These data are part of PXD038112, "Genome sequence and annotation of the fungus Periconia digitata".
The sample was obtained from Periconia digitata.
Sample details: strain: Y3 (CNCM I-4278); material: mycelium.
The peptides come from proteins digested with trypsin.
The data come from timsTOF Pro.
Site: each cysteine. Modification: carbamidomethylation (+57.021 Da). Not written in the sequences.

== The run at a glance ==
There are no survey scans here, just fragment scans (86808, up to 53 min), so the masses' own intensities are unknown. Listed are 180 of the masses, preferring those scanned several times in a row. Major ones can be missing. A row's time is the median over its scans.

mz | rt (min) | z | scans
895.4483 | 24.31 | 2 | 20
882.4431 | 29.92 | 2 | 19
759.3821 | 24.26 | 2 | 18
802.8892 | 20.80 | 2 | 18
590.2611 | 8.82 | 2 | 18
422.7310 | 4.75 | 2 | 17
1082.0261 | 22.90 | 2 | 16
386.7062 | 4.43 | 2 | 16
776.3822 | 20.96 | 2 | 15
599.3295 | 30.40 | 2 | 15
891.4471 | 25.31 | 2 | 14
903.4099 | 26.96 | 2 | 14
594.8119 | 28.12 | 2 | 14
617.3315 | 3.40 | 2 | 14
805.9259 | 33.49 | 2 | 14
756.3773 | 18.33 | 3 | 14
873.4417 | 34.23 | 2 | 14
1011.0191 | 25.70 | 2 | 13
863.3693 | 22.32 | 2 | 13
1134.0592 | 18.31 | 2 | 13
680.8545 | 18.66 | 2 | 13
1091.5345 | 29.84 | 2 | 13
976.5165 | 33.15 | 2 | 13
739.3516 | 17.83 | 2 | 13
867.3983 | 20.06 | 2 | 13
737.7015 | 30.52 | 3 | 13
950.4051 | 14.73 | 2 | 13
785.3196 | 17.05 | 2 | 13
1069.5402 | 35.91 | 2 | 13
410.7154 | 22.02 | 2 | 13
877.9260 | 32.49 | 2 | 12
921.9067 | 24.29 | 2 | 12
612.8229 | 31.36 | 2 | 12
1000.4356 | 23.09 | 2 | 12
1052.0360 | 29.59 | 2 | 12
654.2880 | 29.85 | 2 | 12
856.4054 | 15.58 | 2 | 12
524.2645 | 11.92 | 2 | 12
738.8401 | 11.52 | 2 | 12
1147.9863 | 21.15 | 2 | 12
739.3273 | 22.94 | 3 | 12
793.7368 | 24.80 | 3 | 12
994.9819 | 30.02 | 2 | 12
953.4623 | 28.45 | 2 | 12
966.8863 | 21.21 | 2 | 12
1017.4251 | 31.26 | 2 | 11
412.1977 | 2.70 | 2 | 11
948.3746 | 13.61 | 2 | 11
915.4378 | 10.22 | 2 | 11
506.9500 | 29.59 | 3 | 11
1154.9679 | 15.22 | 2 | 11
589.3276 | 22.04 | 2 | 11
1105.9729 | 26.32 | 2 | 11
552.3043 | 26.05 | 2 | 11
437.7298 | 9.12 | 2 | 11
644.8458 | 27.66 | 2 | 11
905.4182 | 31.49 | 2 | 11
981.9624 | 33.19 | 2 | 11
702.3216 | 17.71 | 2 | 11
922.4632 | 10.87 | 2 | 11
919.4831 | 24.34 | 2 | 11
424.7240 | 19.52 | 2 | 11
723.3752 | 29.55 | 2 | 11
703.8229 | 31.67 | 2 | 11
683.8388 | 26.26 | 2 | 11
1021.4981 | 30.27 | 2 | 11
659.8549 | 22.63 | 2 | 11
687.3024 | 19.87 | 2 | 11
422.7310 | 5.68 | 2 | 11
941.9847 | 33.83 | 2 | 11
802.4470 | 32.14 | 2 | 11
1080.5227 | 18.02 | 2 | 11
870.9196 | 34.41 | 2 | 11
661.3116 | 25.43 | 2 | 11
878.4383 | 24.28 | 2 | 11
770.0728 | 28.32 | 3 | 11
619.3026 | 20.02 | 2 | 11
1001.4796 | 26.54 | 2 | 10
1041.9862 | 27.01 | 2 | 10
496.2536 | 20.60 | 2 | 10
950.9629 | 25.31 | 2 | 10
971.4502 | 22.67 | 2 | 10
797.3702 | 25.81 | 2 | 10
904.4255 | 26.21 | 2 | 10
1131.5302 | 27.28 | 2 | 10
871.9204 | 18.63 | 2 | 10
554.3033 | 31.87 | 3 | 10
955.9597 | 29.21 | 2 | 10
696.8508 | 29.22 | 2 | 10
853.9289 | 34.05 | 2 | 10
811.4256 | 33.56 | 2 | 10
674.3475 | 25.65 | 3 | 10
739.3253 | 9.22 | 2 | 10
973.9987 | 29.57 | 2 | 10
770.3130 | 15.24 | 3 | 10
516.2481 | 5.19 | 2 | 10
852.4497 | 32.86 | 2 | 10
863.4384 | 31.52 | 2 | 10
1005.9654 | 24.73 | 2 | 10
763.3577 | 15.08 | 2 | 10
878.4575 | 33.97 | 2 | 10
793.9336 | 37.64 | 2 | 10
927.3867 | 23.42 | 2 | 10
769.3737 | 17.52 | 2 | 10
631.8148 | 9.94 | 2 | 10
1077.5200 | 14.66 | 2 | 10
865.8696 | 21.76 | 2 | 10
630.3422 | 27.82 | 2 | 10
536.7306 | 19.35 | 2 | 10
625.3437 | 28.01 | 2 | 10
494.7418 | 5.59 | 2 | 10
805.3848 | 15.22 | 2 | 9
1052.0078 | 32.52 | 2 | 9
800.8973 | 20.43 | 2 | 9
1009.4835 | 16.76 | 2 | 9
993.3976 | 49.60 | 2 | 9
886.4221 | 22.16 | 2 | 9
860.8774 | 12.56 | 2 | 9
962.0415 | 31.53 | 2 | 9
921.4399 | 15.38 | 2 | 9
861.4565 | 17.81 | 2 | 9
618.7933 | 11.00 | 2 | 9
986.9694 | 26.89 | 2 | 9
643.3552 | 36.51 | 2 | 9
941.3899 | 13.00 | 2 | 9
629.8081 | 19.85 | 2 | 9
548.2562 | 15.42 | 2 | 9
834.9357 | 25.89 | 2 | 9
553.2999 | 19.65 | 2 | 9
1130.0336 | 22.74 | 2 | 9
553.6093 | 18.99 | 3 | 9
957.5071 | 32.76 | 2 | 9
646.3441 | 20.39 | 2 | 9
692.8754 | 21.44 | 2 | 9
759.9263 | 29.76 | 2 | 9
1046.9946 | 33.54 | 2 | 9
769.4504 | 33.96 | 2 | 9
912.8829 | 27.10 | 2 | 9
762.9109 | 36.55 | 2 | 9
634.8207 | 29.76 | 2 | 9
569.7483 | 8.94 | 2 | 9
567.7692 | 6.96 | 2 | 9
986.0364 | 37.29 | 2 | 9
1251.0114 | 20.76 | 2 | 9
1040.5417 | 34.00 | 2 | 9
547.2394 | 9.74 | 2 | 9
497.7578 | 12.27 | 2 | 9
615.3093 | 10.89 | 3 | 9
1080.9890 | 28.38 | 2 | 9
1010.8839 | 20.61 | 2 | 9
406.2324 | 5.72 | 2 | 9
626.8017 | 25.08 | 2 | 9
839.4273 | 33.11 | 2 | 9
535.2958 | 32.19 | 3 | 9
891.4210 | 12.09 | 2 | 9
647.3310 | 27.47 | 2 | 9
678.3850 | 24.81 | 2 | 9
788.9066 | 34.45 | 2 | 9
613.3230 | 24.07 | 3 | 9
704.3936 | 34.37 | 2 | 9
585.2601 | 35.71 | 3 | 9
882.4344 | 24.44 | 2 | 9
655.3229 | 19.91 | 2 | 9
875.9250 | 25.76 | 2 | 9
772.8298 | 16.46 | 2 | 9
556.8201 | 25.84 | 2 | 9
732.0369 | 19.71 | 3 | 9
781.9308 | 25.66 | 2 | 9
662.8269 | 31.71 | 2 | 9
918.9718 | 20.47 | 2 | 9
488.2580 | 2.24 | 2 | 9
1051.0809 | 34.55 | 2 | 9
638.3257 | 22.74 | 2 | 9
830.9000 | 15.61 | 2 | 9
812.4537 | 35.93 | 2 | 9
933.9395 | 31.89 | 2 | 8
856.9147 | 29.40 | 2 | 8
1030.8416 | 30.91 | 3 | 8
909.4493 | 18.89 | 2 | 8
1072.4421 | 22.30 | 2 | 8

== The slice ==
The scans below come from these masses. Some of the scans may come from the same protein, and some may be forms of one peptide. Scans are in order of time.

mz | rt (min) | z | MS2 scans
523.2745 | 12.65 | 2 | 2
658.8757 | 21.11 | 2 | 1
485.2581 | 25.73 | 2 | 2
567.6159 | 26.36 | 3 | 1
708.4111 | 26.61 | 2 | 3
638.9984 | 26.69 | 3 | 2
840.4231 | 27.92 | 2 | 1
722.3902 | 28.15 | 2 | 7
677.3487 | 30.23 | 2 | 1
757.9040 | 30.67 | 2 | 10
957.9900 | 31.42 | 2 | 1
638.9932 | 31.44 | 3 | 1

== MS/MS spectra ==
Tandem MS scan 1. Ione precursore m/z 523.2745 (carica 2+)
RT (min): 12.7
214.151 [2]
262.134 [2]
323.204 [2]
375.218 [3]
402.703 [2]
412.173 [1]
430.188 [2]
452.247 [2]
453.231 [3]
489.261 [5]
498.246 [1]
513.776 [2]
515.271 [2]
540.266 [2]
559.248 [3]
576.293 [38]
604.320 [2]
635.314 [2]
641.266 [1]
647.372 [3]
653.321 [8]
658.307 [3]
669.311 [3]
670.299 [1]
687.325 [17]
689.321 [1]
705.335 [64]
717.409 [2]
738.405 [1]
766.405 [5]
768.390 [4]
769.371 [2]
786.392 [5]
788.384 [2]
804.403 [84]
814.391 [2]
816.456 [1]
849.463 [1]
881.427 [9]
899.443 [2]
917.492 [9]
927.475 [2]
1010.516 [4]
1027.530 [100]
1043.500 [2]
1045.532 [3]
Top hit: QIVESNLDK
How sure: 99%
Protein: Aspartate aminotransferase (PDIGIT_LOCUS1041, A0A9W4U2J4)
Labelled peaks: 214.151: a2, 262.134: y2, 323.204: b3-H2O, 375.218: y3, 402.703: y7++, 430.188: internal VESN, 452.247: b4-H2O, 453.231: b4-NH3, 489.261: y4, 540.266: b5-NH3, 576.293: y5, 653.321: b6-H2O, 687.325: y6-H2O, 705.335: y6, 766.405: b7-H2O, 786.392: y7-H2O, 804.403: y7, 881.427: b8-H2O, 899.443: b8, 917.492: y8

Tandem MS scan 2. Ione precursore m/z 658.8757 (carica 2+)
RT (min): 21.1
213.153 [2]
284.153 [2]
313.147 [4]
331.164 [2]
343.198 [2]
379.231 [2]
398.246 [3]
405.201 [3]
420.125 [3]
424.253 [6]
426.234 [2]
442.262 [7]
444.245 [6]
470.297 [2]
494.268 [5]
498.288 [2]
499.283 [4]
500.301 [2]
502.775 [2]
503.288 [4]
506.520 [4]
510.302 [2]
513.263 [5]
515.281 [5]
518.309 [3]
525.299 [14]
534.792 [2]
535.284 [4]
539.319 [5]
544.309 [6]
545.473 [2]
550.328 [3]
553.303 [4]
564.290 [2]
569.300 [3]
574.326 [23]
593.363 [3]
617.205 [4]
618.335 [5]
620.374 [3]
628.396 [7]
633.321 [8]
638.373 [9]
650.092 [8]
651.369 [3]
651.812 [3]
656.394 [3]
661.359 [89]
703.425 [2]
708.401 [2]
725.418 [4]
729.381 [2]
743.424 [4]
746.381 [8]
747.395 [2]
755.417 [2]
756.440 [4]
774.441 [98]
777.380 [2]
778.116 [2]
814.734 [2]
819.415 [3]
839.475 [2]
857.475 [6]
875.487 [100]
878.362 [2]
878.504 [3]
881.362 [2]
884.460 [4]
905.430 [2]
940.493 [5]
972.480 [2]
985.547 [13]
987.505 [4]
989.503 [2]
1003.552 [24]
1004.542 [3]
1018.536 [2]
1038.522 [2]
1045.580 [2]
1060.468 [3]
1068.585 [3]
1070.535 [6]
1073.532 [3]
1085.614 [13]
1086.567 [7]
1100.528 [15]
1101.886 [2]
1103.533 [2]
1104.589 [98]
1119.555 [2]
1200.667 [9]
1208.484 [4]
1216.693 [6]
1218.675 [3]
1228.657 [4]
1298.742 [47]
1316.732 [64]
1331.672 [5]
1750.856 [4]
Top hit: VITQTISGTGALR
How sure: 99%
Protein: Aspartate aminotransferase (PDIGIT_LOCUS1041, A0A9W4U2J4)
Labelled peaks: 398.246: y4-H2O, 424.253: b4-H2O, 442.262: b4, 444.245: internal ITQT, 525.299: b5-H2O, 574.326: y6, 628.396: a6, 656.394: b6, 661.359: y7, 725.418: b7-H2O, 743.424: b7, 774.441: y8, 857.475: y9-H2O, 875.487: y9, 884.460: b9-NH3, 1003.552: y10, 1104.589: y11

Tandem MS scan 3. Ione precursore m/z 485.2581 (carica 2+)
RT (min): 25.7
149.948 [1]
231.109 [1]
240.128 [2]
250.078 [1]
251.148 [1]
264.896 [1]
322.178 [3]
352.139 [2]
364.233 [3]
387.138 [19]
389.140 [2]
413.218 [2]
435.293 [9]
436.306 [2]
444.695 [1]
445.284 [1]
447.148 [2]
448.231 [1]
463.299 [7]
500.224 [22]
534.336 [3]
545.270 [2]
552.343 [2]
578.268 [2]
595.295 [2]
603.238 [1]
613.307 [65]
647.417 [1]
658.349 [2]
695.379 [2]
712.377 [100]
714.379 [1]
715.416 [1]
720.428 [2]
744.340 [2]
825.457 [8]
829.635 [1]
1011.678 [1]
Top hit: GSIVLLHAC
How sure: 99%
Protein: Aspartate aminotransferase (PDIGIT_LOCUS1041, A0A9W4U2J4)
Labelled peaks: 240.128: b3-H2O, 251.148: internal LH, 364.233: internal LLH, 387.138: y3, 463.299: internal VLLH, 500.224: y4, 613.307: y5, 712.377: y6, 720.428: b7, 825.457: y7

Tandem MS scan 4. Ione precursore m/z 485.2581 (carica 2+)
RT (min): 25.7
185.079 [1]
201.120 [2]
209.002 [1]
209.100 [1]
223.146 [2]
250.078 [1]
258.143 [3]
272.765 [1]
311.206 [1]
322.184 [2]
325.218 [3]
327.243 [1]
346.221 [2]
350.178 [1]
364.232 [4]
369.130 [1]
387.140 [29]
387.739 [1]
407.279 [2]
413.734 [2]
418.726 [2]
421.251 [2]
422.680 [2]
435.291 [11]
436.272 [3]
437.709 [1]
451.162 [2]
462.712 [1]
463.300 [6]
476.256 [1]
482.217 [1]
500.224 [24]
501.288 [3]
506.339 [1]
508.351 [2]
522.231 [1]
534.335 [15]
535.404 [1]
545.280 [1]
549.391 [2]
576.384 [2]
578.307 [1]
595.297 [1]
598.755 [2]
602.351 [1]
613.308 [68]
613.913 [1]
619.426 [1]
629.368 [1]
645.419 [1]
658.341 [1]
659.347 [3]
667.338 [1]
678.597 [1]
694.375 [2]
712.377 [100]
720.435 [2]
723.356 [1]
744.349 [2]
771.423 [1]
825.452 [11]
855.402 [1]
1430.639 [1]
Same precursor as scan 3 and at about the same time. Shared peaks include that scan's b7, y3, y4, y5, y6 and y7.
Top hit: GSIVLLHAC
How sure: 99%
Protein: Aspartate aminotransferase (PDIGIT_LOCUS1041, A0A9W4U2J4)
Labelled peaks: 201.120: internal SI, 209.100: internal HA, 258.143: b3, 322.184: internal LHA, 364.232: internal LLH, 369.130: y3-H2O, 387.140: y3, 463.300: internal VLLH, 476.256: precursor-H2O++, 482.217: y4-H2O, 500.224: y4, 613.308: y5, 712.377: y6, 720.435: b7, 825.452: y7

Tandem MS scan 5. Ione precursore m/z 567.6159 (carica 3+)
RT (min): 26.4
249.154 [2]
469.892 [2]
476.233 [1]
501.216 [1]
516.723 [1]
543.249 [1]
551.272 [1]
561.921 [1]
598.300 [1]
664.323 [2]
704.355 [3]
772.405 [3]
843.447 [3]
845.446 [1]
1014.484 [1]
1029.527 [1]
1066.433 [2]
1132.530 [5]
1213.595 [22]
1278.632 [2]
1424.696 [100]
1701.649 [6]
Top hit: YIPNPSWANHGAVFK
How sure: 99%
Protein: Aspartate aminotransferase (PDIGIT_LOCUS1041, A0A9W4U2J4)
Labelled peaks: 249.154: a2, 598.300: y11-H2O++, 664.323: y12++, 704.355: b13++, 772.405: y7, 843.447: y8, 1029.527: y9, 1213.595: y11, 1424.696: y13

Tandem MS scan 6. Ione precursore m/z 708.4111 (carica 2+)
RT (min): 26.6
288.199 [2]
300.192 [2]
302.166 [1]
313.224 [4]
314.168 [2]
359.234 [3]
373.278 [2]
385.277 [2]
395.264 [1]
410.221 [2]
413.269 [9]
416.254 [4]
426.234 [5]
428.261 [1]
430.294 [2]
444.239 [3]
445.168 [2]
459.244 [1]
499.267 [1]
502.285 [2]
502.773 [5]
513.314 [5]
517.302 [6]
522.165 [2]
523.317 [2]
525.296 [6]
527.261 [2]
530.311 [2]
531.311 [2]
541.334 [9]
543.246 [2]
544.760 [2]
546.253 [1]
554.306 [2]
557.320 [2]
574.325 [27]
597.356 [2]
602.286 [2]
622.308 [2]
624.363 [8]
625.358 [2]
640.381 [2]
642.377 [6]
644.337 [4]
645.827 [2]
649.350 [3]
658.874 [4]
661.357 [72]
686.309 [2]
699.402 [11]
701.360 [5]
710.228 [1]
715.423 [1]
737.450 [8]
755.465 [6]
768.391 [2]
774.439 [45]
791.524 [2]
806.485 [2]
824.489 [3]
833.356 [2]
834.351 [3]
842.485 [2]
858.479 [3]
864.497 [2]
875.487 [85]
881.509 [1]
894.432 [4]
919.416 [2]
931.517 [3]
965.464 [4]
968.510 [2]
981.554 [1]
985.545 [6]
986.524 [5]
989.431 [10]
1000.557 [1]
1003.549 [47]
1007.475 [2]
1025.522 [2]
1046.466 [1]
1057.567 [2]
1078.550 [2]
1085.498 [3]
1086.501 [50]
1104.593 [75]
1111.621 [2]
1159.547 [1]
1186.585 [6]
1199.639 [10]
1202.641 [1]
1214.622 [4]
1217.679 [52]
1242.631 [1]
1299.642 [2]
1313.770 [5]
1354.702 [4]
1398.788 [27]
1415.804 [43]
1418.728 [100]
Against scan 2, the neutral mass is about 99.07 Da heavier. The peaks in common include scan 2's y6, y7, y8, y9, y10 and y11. Moved by the same mass: that scan's b4 to 541.334 (b5 here), b6 to 755.465 (b7 here), b7 to 842.485 (b8 here).
Top hit: VVITQTISGTGALR
How sure: 99%
Protein: Aspartate aminotransferase (PDIGIT_LOCUS1041, A0A9W4U2J4)
Labelled peaks: 288.199: y2, 302.166: internal TIS, 359.234: y3, 385.277: a4, 395.264: b4-H2O, 413.269: b4, 416.254: y4, 444.239: internal ITQT, 502.285: y10++, 517.302: y5, 523.317: b5-H2O, 541.334: b5, 574.325: y6, 624.363: b6-H2O, 625.358: b6-NH3, 642.377: b6, 644.337: y7-NH3, 658.874: y13++, 661.357: y7, 699.402: precursor-H2O++, 737.450: b7-H2O, 755.465: b7, 774.439: y8, 824.489: b8-H2O, 842.485: b8, 858.479: y9-NH3, 875.487: y9, 881.509: b9-H2O, 985.545: y10-H2O, 986.524: y10-NH3, 1000.557: b10, 1003.549: y10, 1057.567: b11, 1104.593: y11, 1199.639: y12-H2O, 1217.679: y12, 1415.804: precursor

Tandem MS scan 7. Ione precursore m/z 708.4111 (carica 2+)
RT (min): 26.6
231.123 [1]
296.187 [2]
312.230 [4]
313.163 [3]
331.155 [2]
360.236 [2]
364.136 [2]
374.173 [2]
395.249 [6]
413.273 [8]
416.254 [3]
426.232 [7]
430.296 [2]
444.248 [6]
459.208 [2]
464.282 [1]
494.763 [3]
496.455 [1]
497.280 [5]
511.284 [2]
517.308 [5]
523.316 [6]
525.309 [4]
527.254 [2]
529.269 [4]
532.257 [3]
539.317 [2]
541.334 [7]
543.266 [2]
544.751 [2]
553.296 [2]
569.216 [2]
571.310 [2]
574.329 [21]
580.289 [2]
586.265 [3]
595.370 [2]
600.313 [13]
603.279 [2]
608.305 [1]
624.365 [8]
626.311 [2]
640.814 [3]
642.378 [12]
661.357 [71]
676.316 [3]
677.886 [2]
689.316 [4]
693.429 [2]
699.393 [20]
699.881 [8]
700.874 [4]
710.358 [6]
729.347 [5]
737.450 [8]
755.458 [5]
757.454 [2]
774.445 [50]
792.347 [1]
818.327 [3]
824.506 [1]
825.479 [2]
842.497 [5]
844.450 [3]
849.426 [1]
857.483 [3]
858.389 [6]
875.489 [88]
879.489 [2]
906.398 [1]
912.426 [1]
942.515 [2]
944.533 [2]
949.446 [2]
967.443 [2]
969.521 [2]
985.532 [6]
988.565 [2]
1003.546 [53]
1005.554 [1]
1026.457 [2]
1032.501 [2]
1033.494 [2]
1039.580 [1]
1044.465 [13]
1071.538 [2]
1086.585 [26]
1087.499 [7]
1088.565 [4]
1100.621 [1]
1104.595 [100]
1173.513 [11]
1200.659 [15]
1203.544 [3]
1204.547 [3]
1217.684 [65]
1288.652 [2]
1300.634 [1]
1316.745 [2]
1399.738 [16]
The same precursor as scan 6 and at about the same time. Recurring here: that scan's y5, y6, y7, y8, y9, y10, y11 and y12.
Top hit: VVITQTISGTGALR
How sure: 99%
Protein: Aspartate aminotransferase (PDIGIT_LOCUS1041, A0A9W4U2J4)
Labelled peaks: 312.230: b3, 413.273: b4, 416.254: y4, 517.308: y5, 523.316: b5-H2O, 541.334: b5, 574.329: y6, 624.365: b6-H2O, 642.378: b6, 661.357: y7, 699.393: precursor-H2O++, 737.450: b7-H2O, 755.458: b7, 774.445: y8, 825.479: b8-NH3, 842.497: b8, 857.483: y9-H2O, 875.489: y9, 985.532: y10-H2O, 1003.546: y10, 1039.580: b11-H2O, 1086.585: y11-H2O, 1104.595: y11, 1200.659: y12-NH3, 1217.684: y12, 1316.745: y13

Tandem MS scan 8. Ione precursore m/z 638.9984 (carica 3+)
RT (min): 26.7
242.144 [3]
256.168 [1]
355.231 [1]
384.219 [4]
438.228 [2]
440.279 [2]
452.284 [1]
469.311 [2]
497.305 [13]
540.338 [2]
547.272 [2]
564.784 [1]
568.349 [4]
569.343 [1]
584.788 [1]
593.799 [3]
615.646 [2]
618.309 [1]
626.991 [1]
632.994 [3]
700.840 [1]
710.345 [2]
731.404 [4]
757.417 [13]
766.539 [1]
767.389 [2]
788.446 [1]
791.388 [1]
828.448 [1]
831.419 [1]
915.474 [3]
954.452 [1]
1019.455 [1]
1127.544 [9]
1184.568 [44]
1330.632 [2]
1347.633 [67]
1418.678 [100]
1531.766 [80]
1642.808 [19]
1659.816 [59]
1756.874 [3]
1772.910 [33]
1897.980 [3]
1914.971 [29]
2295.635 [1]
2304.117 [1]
Top hit: AALQLAYGPDSAPIKEDR
How sure: 99%
Protein: Aspartate aminotransferase (PDIGIT_LOCUS1041, A0A9W4U2J4)
Labelled peaks: 256.168: b3, 355.231: internal LQL, 384.219: b4, 469.311: a5, 497.305: b5, 547.272: y4, 568.349: b6, 632.994: precursor-H2O+++, 700.840: y13-H2O++, 731.404: b7, 757.417: y6, 828.448: y7, 915.474: y8, 1127.544: y10, 1184.568: y11, 1330.632: y12-NH3, 1347.633: y12, 1418.678: y13, 1531.766: y14, 1642.808: y15-NH3, 1659.816: y15, 1772.910: y16, 1914.971: precursor

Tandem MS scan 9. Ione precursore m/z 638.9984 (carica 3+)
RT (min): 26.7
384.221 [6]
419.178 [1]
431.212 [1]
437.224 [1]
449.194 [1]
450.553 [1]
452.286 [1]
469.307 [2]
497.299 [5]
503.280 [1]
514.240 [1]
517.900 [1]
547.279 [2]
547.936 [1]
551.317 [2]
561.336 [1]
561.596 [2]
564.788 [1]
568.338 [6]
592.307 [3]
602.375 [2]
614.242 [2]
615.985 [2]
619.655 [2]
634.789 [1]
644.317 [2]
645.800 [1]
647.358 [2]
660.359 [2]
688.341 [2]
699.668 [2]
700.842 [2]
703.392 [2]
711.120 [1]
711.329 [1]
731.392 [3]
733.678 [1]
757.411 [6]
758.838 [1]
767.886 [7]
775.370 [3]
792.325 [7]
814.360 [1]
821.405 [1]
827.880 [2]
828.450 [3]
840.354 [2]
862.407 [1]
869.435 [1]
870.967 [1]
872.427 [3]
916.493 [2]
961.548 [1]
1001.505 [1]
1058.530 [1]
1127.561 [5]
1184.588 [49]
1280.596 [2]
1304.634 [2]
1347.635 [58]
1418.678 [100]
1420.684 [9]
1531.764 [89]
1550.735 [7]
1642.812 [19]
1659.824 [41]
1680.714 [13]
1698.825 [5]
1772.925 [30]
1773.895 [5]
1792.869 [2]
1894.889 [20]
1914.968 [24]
Same precursor as scan 8 and at about the same time. Shared peaks include that scan's y7, y10, y11, y12, y13, y14, y15 and y16.
Top hit: AALQLAYGPDSAPIKEDR
How sure: 99%
Protein: Aspartate aminotransferase (PDIGIT_LOCUS1041, A0A9W4U2J4)
Labelled peaks: 384.221: b4, 419.178: y3, 469.307: a5, 497.299: b5, 547.279: y4, 551.317: b6-NH3, 568.338: b6, 660.359: y5, 700.842: y13-H2O++, 731.392: b7, 757.411: y6, 821.405: y15-H2O++, 828.450: y7, 862.407: b17-NH3++, 1127.561: y10, 1184.588: y11, 1347.635: y12, 1418.678: y13, 1531.764: y14, 1642.812: y15-NH3, 1659.824: y15, 1772.925: y16, 1914.968: precursor

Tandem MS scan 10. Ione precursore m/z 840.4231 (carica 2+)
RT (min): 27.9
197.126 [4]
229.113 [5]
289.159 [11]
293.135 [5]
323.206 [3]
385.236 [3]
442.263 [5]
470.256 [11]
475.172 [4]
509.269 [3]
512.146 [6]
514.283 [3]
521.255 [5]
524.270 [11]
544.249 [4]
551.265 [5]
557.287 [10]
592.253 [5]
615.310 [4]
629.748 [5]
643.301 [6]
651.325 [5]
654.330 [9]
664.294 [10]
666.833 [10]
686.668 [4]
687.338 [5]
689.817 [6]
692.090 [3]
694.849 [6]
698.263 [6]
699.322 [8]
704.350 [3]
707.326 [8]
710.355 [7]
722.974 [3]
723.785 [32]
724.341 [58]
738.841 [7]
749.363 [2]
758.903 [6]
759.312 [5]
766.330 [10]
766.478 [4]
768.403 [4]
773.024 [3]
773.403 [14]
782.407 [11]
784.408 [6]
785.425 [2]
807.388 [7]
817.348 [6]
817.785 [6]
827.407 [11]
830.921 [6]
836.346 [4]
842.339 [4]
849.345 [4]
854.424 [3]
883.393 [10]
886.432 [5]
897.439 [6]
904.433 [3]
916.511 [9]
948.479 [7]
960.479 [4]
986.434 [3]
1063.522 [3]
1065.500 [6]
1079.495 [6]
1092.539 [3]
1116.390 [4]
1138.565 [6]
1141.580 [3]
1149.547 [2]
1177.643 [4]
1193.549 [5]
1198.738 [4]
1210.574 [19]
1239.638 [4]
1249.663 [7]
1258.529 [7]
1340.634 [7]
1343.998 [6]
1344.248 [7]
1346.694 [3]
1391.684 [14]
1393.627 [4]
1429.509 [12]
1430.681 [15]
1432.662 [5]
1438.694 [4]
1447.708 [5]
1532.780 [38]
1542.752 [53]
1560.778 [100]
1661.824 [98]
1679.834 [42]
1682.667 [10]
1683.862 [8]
Top hit: QIVESNLDKEYAGIT
How sure: 95%
Protein: Aspartate aminotransferase (PDIGIT_LOCUS1041, A0A9W4U2J4)
Labelled peaks: 323.206: b3-H2O, 442.263: a4, 470.256: b4, 514.283: b9++, 524.270: y5, 557.287: b5, 651.325: b11-H2O++, 687.338: b12-NH3++, 724.341: b13++, 784.408: b7, 1138.565: b10-H2O, 1193.549: y11-NH3, 1210.574: y11, 1430.681: b13-NH3, 1438.694: y13, 1447.708: b13, 1532.780: a14, 1542.752: b14-H2O, 1560.778: b14, 1679.834: precursor

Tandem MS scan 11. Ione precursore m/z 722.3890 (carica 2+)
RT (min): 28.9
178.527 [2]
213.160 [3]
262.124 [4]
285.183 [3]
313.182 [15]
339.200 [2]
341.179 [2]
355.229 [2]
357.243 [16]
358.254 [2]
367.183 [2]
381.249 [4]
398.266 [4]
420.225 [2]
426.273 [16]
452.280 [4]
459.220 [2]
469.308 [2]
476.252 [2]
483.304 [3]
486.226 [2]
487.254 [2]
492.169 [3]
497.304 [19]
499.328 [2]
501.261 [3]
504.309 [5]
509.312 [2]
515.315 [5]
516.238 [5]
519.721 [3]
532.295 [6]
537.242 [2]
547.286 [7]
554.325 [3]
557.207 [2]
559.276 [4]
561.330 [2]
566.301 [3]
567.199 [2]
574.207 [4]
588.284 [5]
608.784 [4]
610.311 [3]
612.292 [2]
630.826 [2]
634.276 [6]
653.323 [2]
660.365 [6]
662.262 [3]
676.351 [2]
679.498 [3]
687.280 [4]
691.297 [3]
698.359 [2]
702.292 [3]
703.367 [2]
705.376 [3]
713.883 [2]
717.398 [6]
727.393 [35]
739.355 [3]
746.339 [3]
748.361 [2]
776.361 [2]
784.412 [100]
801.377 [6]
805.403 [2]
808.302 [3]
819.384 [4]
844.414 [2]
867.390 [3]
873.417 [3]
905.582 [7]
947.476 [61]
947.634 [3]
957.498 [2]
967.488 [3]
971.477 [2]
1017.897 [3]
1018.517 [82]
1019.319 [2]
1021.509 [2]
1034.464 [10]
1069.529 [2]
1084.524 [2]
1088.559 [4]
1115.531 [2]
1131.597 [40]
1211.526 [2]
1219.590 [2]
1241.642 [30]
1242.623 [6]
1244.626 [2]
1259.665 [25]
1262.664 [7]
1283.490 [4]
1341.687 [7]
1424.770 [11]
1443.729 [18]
Top hit: ALQLAYGPDSAPIK
How sure: 99%
Protein: Aspartate aminotransferase (PDIGIT_LOCUS1041, A0A9W4U2J4)
Labelled peaks: 313.182: b3, 355.229: internal LQL, 357.243: y3, 426.273: b4, 469.308: a5, 497.304: b5, 515.315: y5, 566.301: y11++, 660.365: b6, 713.883: precursor-NH3++, 717.398: b7, 727.393: y7, 784.412: y8, 947.476: y9, 1018.517: y10, 1069.529: b11-H2O, 1131.597: y11, 1241.642: y12-H2O, 1242.623: y12-NH3, 1259.665: y12

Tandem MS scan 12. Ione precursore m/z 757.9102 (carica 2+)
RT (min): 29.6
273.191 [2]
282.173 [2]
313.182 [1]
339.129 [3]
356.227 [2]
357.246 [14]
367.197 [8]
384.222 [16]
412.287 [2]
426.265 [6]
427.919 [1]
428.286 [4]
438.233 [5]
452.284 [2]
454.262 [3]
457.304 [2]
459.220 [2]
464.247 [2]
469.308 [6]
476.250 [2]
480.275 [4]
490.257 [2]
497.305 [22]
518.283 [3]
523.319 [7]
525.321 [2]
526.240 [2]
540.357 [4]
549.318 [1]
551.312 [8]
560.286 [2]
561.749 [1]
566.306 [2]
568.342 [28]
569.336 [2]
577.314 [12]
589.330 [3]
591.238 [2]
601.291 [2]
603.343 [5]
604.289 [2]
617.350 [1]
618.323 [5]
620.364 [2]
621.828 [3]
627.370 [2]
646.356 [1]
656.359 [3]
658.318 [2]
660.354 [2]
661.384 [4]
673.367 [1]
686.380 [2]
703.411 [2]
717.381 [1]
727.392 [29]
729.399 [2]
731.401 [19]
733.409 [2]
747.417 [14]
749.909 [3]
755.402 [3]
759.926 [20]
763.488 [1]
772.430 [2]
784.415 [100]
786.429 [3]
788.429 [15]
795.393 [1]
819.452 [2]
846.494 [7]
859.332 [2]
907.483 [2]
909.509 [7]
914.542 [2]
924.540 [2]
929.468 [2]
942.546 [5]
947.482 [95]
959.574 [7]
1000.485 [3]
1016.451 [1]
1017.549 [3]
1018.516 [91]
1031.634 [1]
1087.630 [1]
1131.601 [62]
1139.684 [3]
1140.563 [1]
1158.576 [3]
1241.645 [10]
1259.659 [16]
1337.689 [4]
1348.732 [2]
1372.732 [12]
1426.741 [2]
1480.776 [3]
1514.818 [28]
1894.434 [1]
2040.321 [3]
Relative to scan 11, this peptide measures about 71.04 Da heavier. Shared peaks include that scan's y3, y7, y8, y9, y10, y11, y11++ and y12. Shifted by that mass: that scan's b3 to 384.222 (b4 here), b4 to 497.305 (b5 here), b5 to 568.342 (b6 here), b6 to 731.401 (b7 here), b7 to 788.429 (b8 here).
Top hit: AALQLAYGPDSAPIK
How sure: 99%
Protein: Aspartate aminotransferase (PDIGIT_LOCUS1041, A0A9W4U2J4)
Labelled peaks: 356.227: a4, 357.246: y3, 367.197: b4-NH3, 384.222: b4, 428.286: y4, 469.308: a5, 476.250: internal QLAY, 480.275: b5-NH3, 497.305: b5, 551.312: b6-NH3, 566.306: y11++, 568.342: b6, 621.828: y12-NH3++, 703.411: a7, 727.392: y7, 731.401: b7, 784.415: y8, 788.429: b8, 929.468: y9-H2O, 947.482: y9, 1018.516: y10, 1131.601: y11, 1140.563: b12-H2O, 1158.576: b12, 1241.645: y12-H2O, 1259.659: y12, 1372.732: y13, 1426.741: y14-NH3, 1514.818: precursor

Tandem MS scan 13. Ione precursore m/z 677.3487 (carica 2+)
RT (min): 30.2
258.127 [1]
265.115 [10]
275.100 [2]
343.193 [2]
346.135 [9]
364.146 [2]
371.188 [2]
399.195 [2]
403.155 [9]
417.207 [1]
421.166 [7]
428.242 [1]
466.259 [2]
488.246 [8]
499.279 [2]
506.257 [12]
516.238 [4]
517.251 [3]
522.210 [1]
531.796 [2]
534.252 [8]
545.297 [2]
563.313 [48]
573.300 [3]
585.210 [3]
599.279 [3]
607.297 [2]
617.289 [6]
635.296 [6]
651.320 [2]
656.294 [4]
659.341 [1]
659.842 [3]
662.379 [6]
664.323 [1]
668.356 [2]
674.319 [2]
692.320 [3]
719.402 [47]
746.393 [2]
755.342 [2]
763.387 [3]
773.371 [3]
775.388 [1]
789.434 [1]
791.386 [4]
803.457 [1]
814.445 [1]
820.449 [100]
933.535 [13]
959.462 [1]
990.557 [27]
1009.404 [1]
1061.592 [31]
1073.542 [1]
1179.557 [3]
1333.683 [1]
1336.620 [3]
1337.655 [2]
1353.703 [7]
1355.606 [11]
Top hit: EYAGITGVPAFTK
How sure: 99%
Protein: Aspartate aminotransferase (PDIGIT_LOCUS1041, A0A9W4U2J4)
Labelled peaks: 265.115: a2, 275.100: b2-H2O, 343.193: internal AGIT, 346.135: b3-H2O, 364.146: b3, 403.155: b4-H2O, 417.207: internal PAFT, 421.166: b4, 466.259: y4, 506.257: a5, 516.238: b5-H2O, 534.252: b5, 545.297: y5-H2O, 563.313: y5, 617.289: b6-H2O, 635.296: b6, 662.379: y6, 664.323: a7, 668.356: precursor-H2O++, 674.319: b7-H2O, 692.320: b7, 719.402: y7, 763.387: a8, 773.371: b8-H2O, 791.386: b8, 820.449: y8, 933.535: y9, 959.462: b10, 990.557: y10, 1061.592: y11

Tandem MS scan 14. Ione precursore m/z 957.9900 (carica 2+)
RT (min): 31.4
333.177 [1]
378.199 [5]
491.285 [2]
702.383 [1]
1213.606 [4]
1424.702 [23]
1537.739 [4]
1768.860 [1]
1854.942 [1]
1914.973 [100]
Top hit: TIYIPNPSWANHGAVFK
How sure: 90%
Protein: Aspartate aminotransferase (PDIGIT_LOCUS1041, A0A9W4U2J4)
Labelled peaks: 378.199: b3, 491.285: b4, 702.383: b6, 1213.606: y11, 1424.702: y13, 1768.860: b16, 1914.973: precursor

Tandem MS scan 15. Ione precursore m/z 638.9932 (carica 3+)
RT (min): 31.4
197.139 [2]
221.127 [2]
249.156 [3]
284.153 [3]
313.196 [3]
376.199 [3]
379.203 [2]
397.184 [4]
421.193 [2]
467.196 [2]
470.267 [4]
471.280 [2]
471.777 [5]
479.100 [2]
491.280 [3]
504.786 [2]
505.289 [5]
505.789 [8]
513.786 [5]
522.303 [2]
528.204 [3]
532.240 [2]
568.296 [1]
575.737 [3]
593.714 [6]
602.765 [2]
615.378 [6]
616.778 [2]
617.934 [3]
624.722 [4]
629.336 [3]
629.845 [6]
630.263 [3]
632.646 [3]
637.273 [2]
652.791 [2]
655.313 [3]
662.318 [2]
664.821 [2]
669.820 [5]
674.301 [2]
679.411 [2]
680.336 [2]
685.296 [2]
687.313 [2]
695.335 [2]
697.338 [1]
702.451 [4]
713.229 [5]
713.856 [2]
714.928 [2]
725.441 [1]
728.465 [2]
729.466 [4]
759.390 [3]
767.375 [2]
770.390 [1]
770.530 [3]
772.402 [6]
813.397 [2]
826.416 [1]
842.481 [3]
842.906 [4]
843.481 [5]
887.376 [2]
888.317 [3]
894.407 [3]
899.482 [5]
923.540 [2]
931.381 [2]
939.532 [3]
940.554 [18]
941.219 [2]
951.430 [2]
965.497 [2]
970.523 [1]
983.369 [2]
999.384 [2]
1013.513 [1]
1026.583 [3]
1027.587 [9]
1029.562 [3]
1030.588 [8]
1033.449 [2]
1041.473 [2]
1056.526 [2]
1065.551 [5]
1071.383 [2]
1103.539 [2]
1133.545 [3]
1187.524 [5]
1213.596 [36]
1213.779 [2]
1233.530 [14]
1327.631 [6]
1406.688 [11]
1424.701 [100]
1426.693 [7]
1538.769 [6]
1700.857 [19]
Same neutral mass as scan 14, at another charge and at about the same time. The peaks in common include scan 14's b4, y11 and y13.
Top hit: TIYIPNPSWANHGAVFK
How sure: 85%
Protein: Aspartate aminotransferase (PDIGIT_LOCUS1041, A0A9W4U2J4)
Labelled peaks: 491.280: b4, 655.313: y12-H2O++, 772.402: y7, 826.416: y8-NH3, 1213.596: y11, 1327.631: y12, 1406.688: y13-H2O, 1424.701: y13, 1700.857: y15

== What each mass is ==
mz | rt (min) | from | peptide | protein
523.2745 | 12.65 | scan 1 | QIVESNLDK | Aspartate aminotransferase (A0A9W4U2J4)
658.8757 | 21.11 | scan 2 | VITQTISGTGALR | Aspartate aminotransferase (A0A9W4U2J4)
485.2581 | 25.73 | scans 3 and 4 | GSIVLLHAC | Aspartate aminotransferase (A0A9W4U2J4)
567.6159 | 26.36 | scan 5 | YIPNPSWANHGAVFK | Aspartate aminotransferase (A0A9W4U2J4)
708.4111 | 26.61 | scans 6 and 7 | VVITQTISGTGALR | Aspartate aminotransferase (A0A9W4U2J4)
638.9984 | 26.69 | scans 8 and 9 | AALQLAYGPDSAPIKEDR | Aspartate aminotransferase (A0A9W4U2J4)
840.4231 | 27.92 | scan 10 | QIVESNLDKEYAGIT | Aspartate aminotransferase (A0A9W4U2J4)
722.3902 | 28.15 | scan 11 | ALQLAYGPDSAPIK | Aspartate aminotransferase (A0A9W4U2J4)
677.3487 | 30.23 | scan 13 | EYAGITGVPAFTK | Aspartate aminotransferase (A0A9W4U2J4)
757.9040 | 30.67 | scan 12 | AALQLAYGPDSAPIK | Aspartate aminotransferase (A0A9W4U2J4)
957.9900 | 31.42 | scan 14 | TIYIPNPSWANHGAVFK | Aspartate aminotransferase (A0A9W4U2J4)
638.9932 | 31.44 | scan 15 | TIYIPNPSWANHGAVFK | Aspartate aminotransferase (A0A9W4U2J4)

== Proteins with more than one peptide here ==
- Scans 1, 2, 3, 4, 5, 6, 7, 8, 9, 10, 11, 12, 13, 14 and 15: 11 peptides of Aspartate aminotransferase (PDIGIT_LOCUS1041, A0A9W4U2J4). These scans cover residues 83-136, 151-167 and 201-209 of its 427 residues.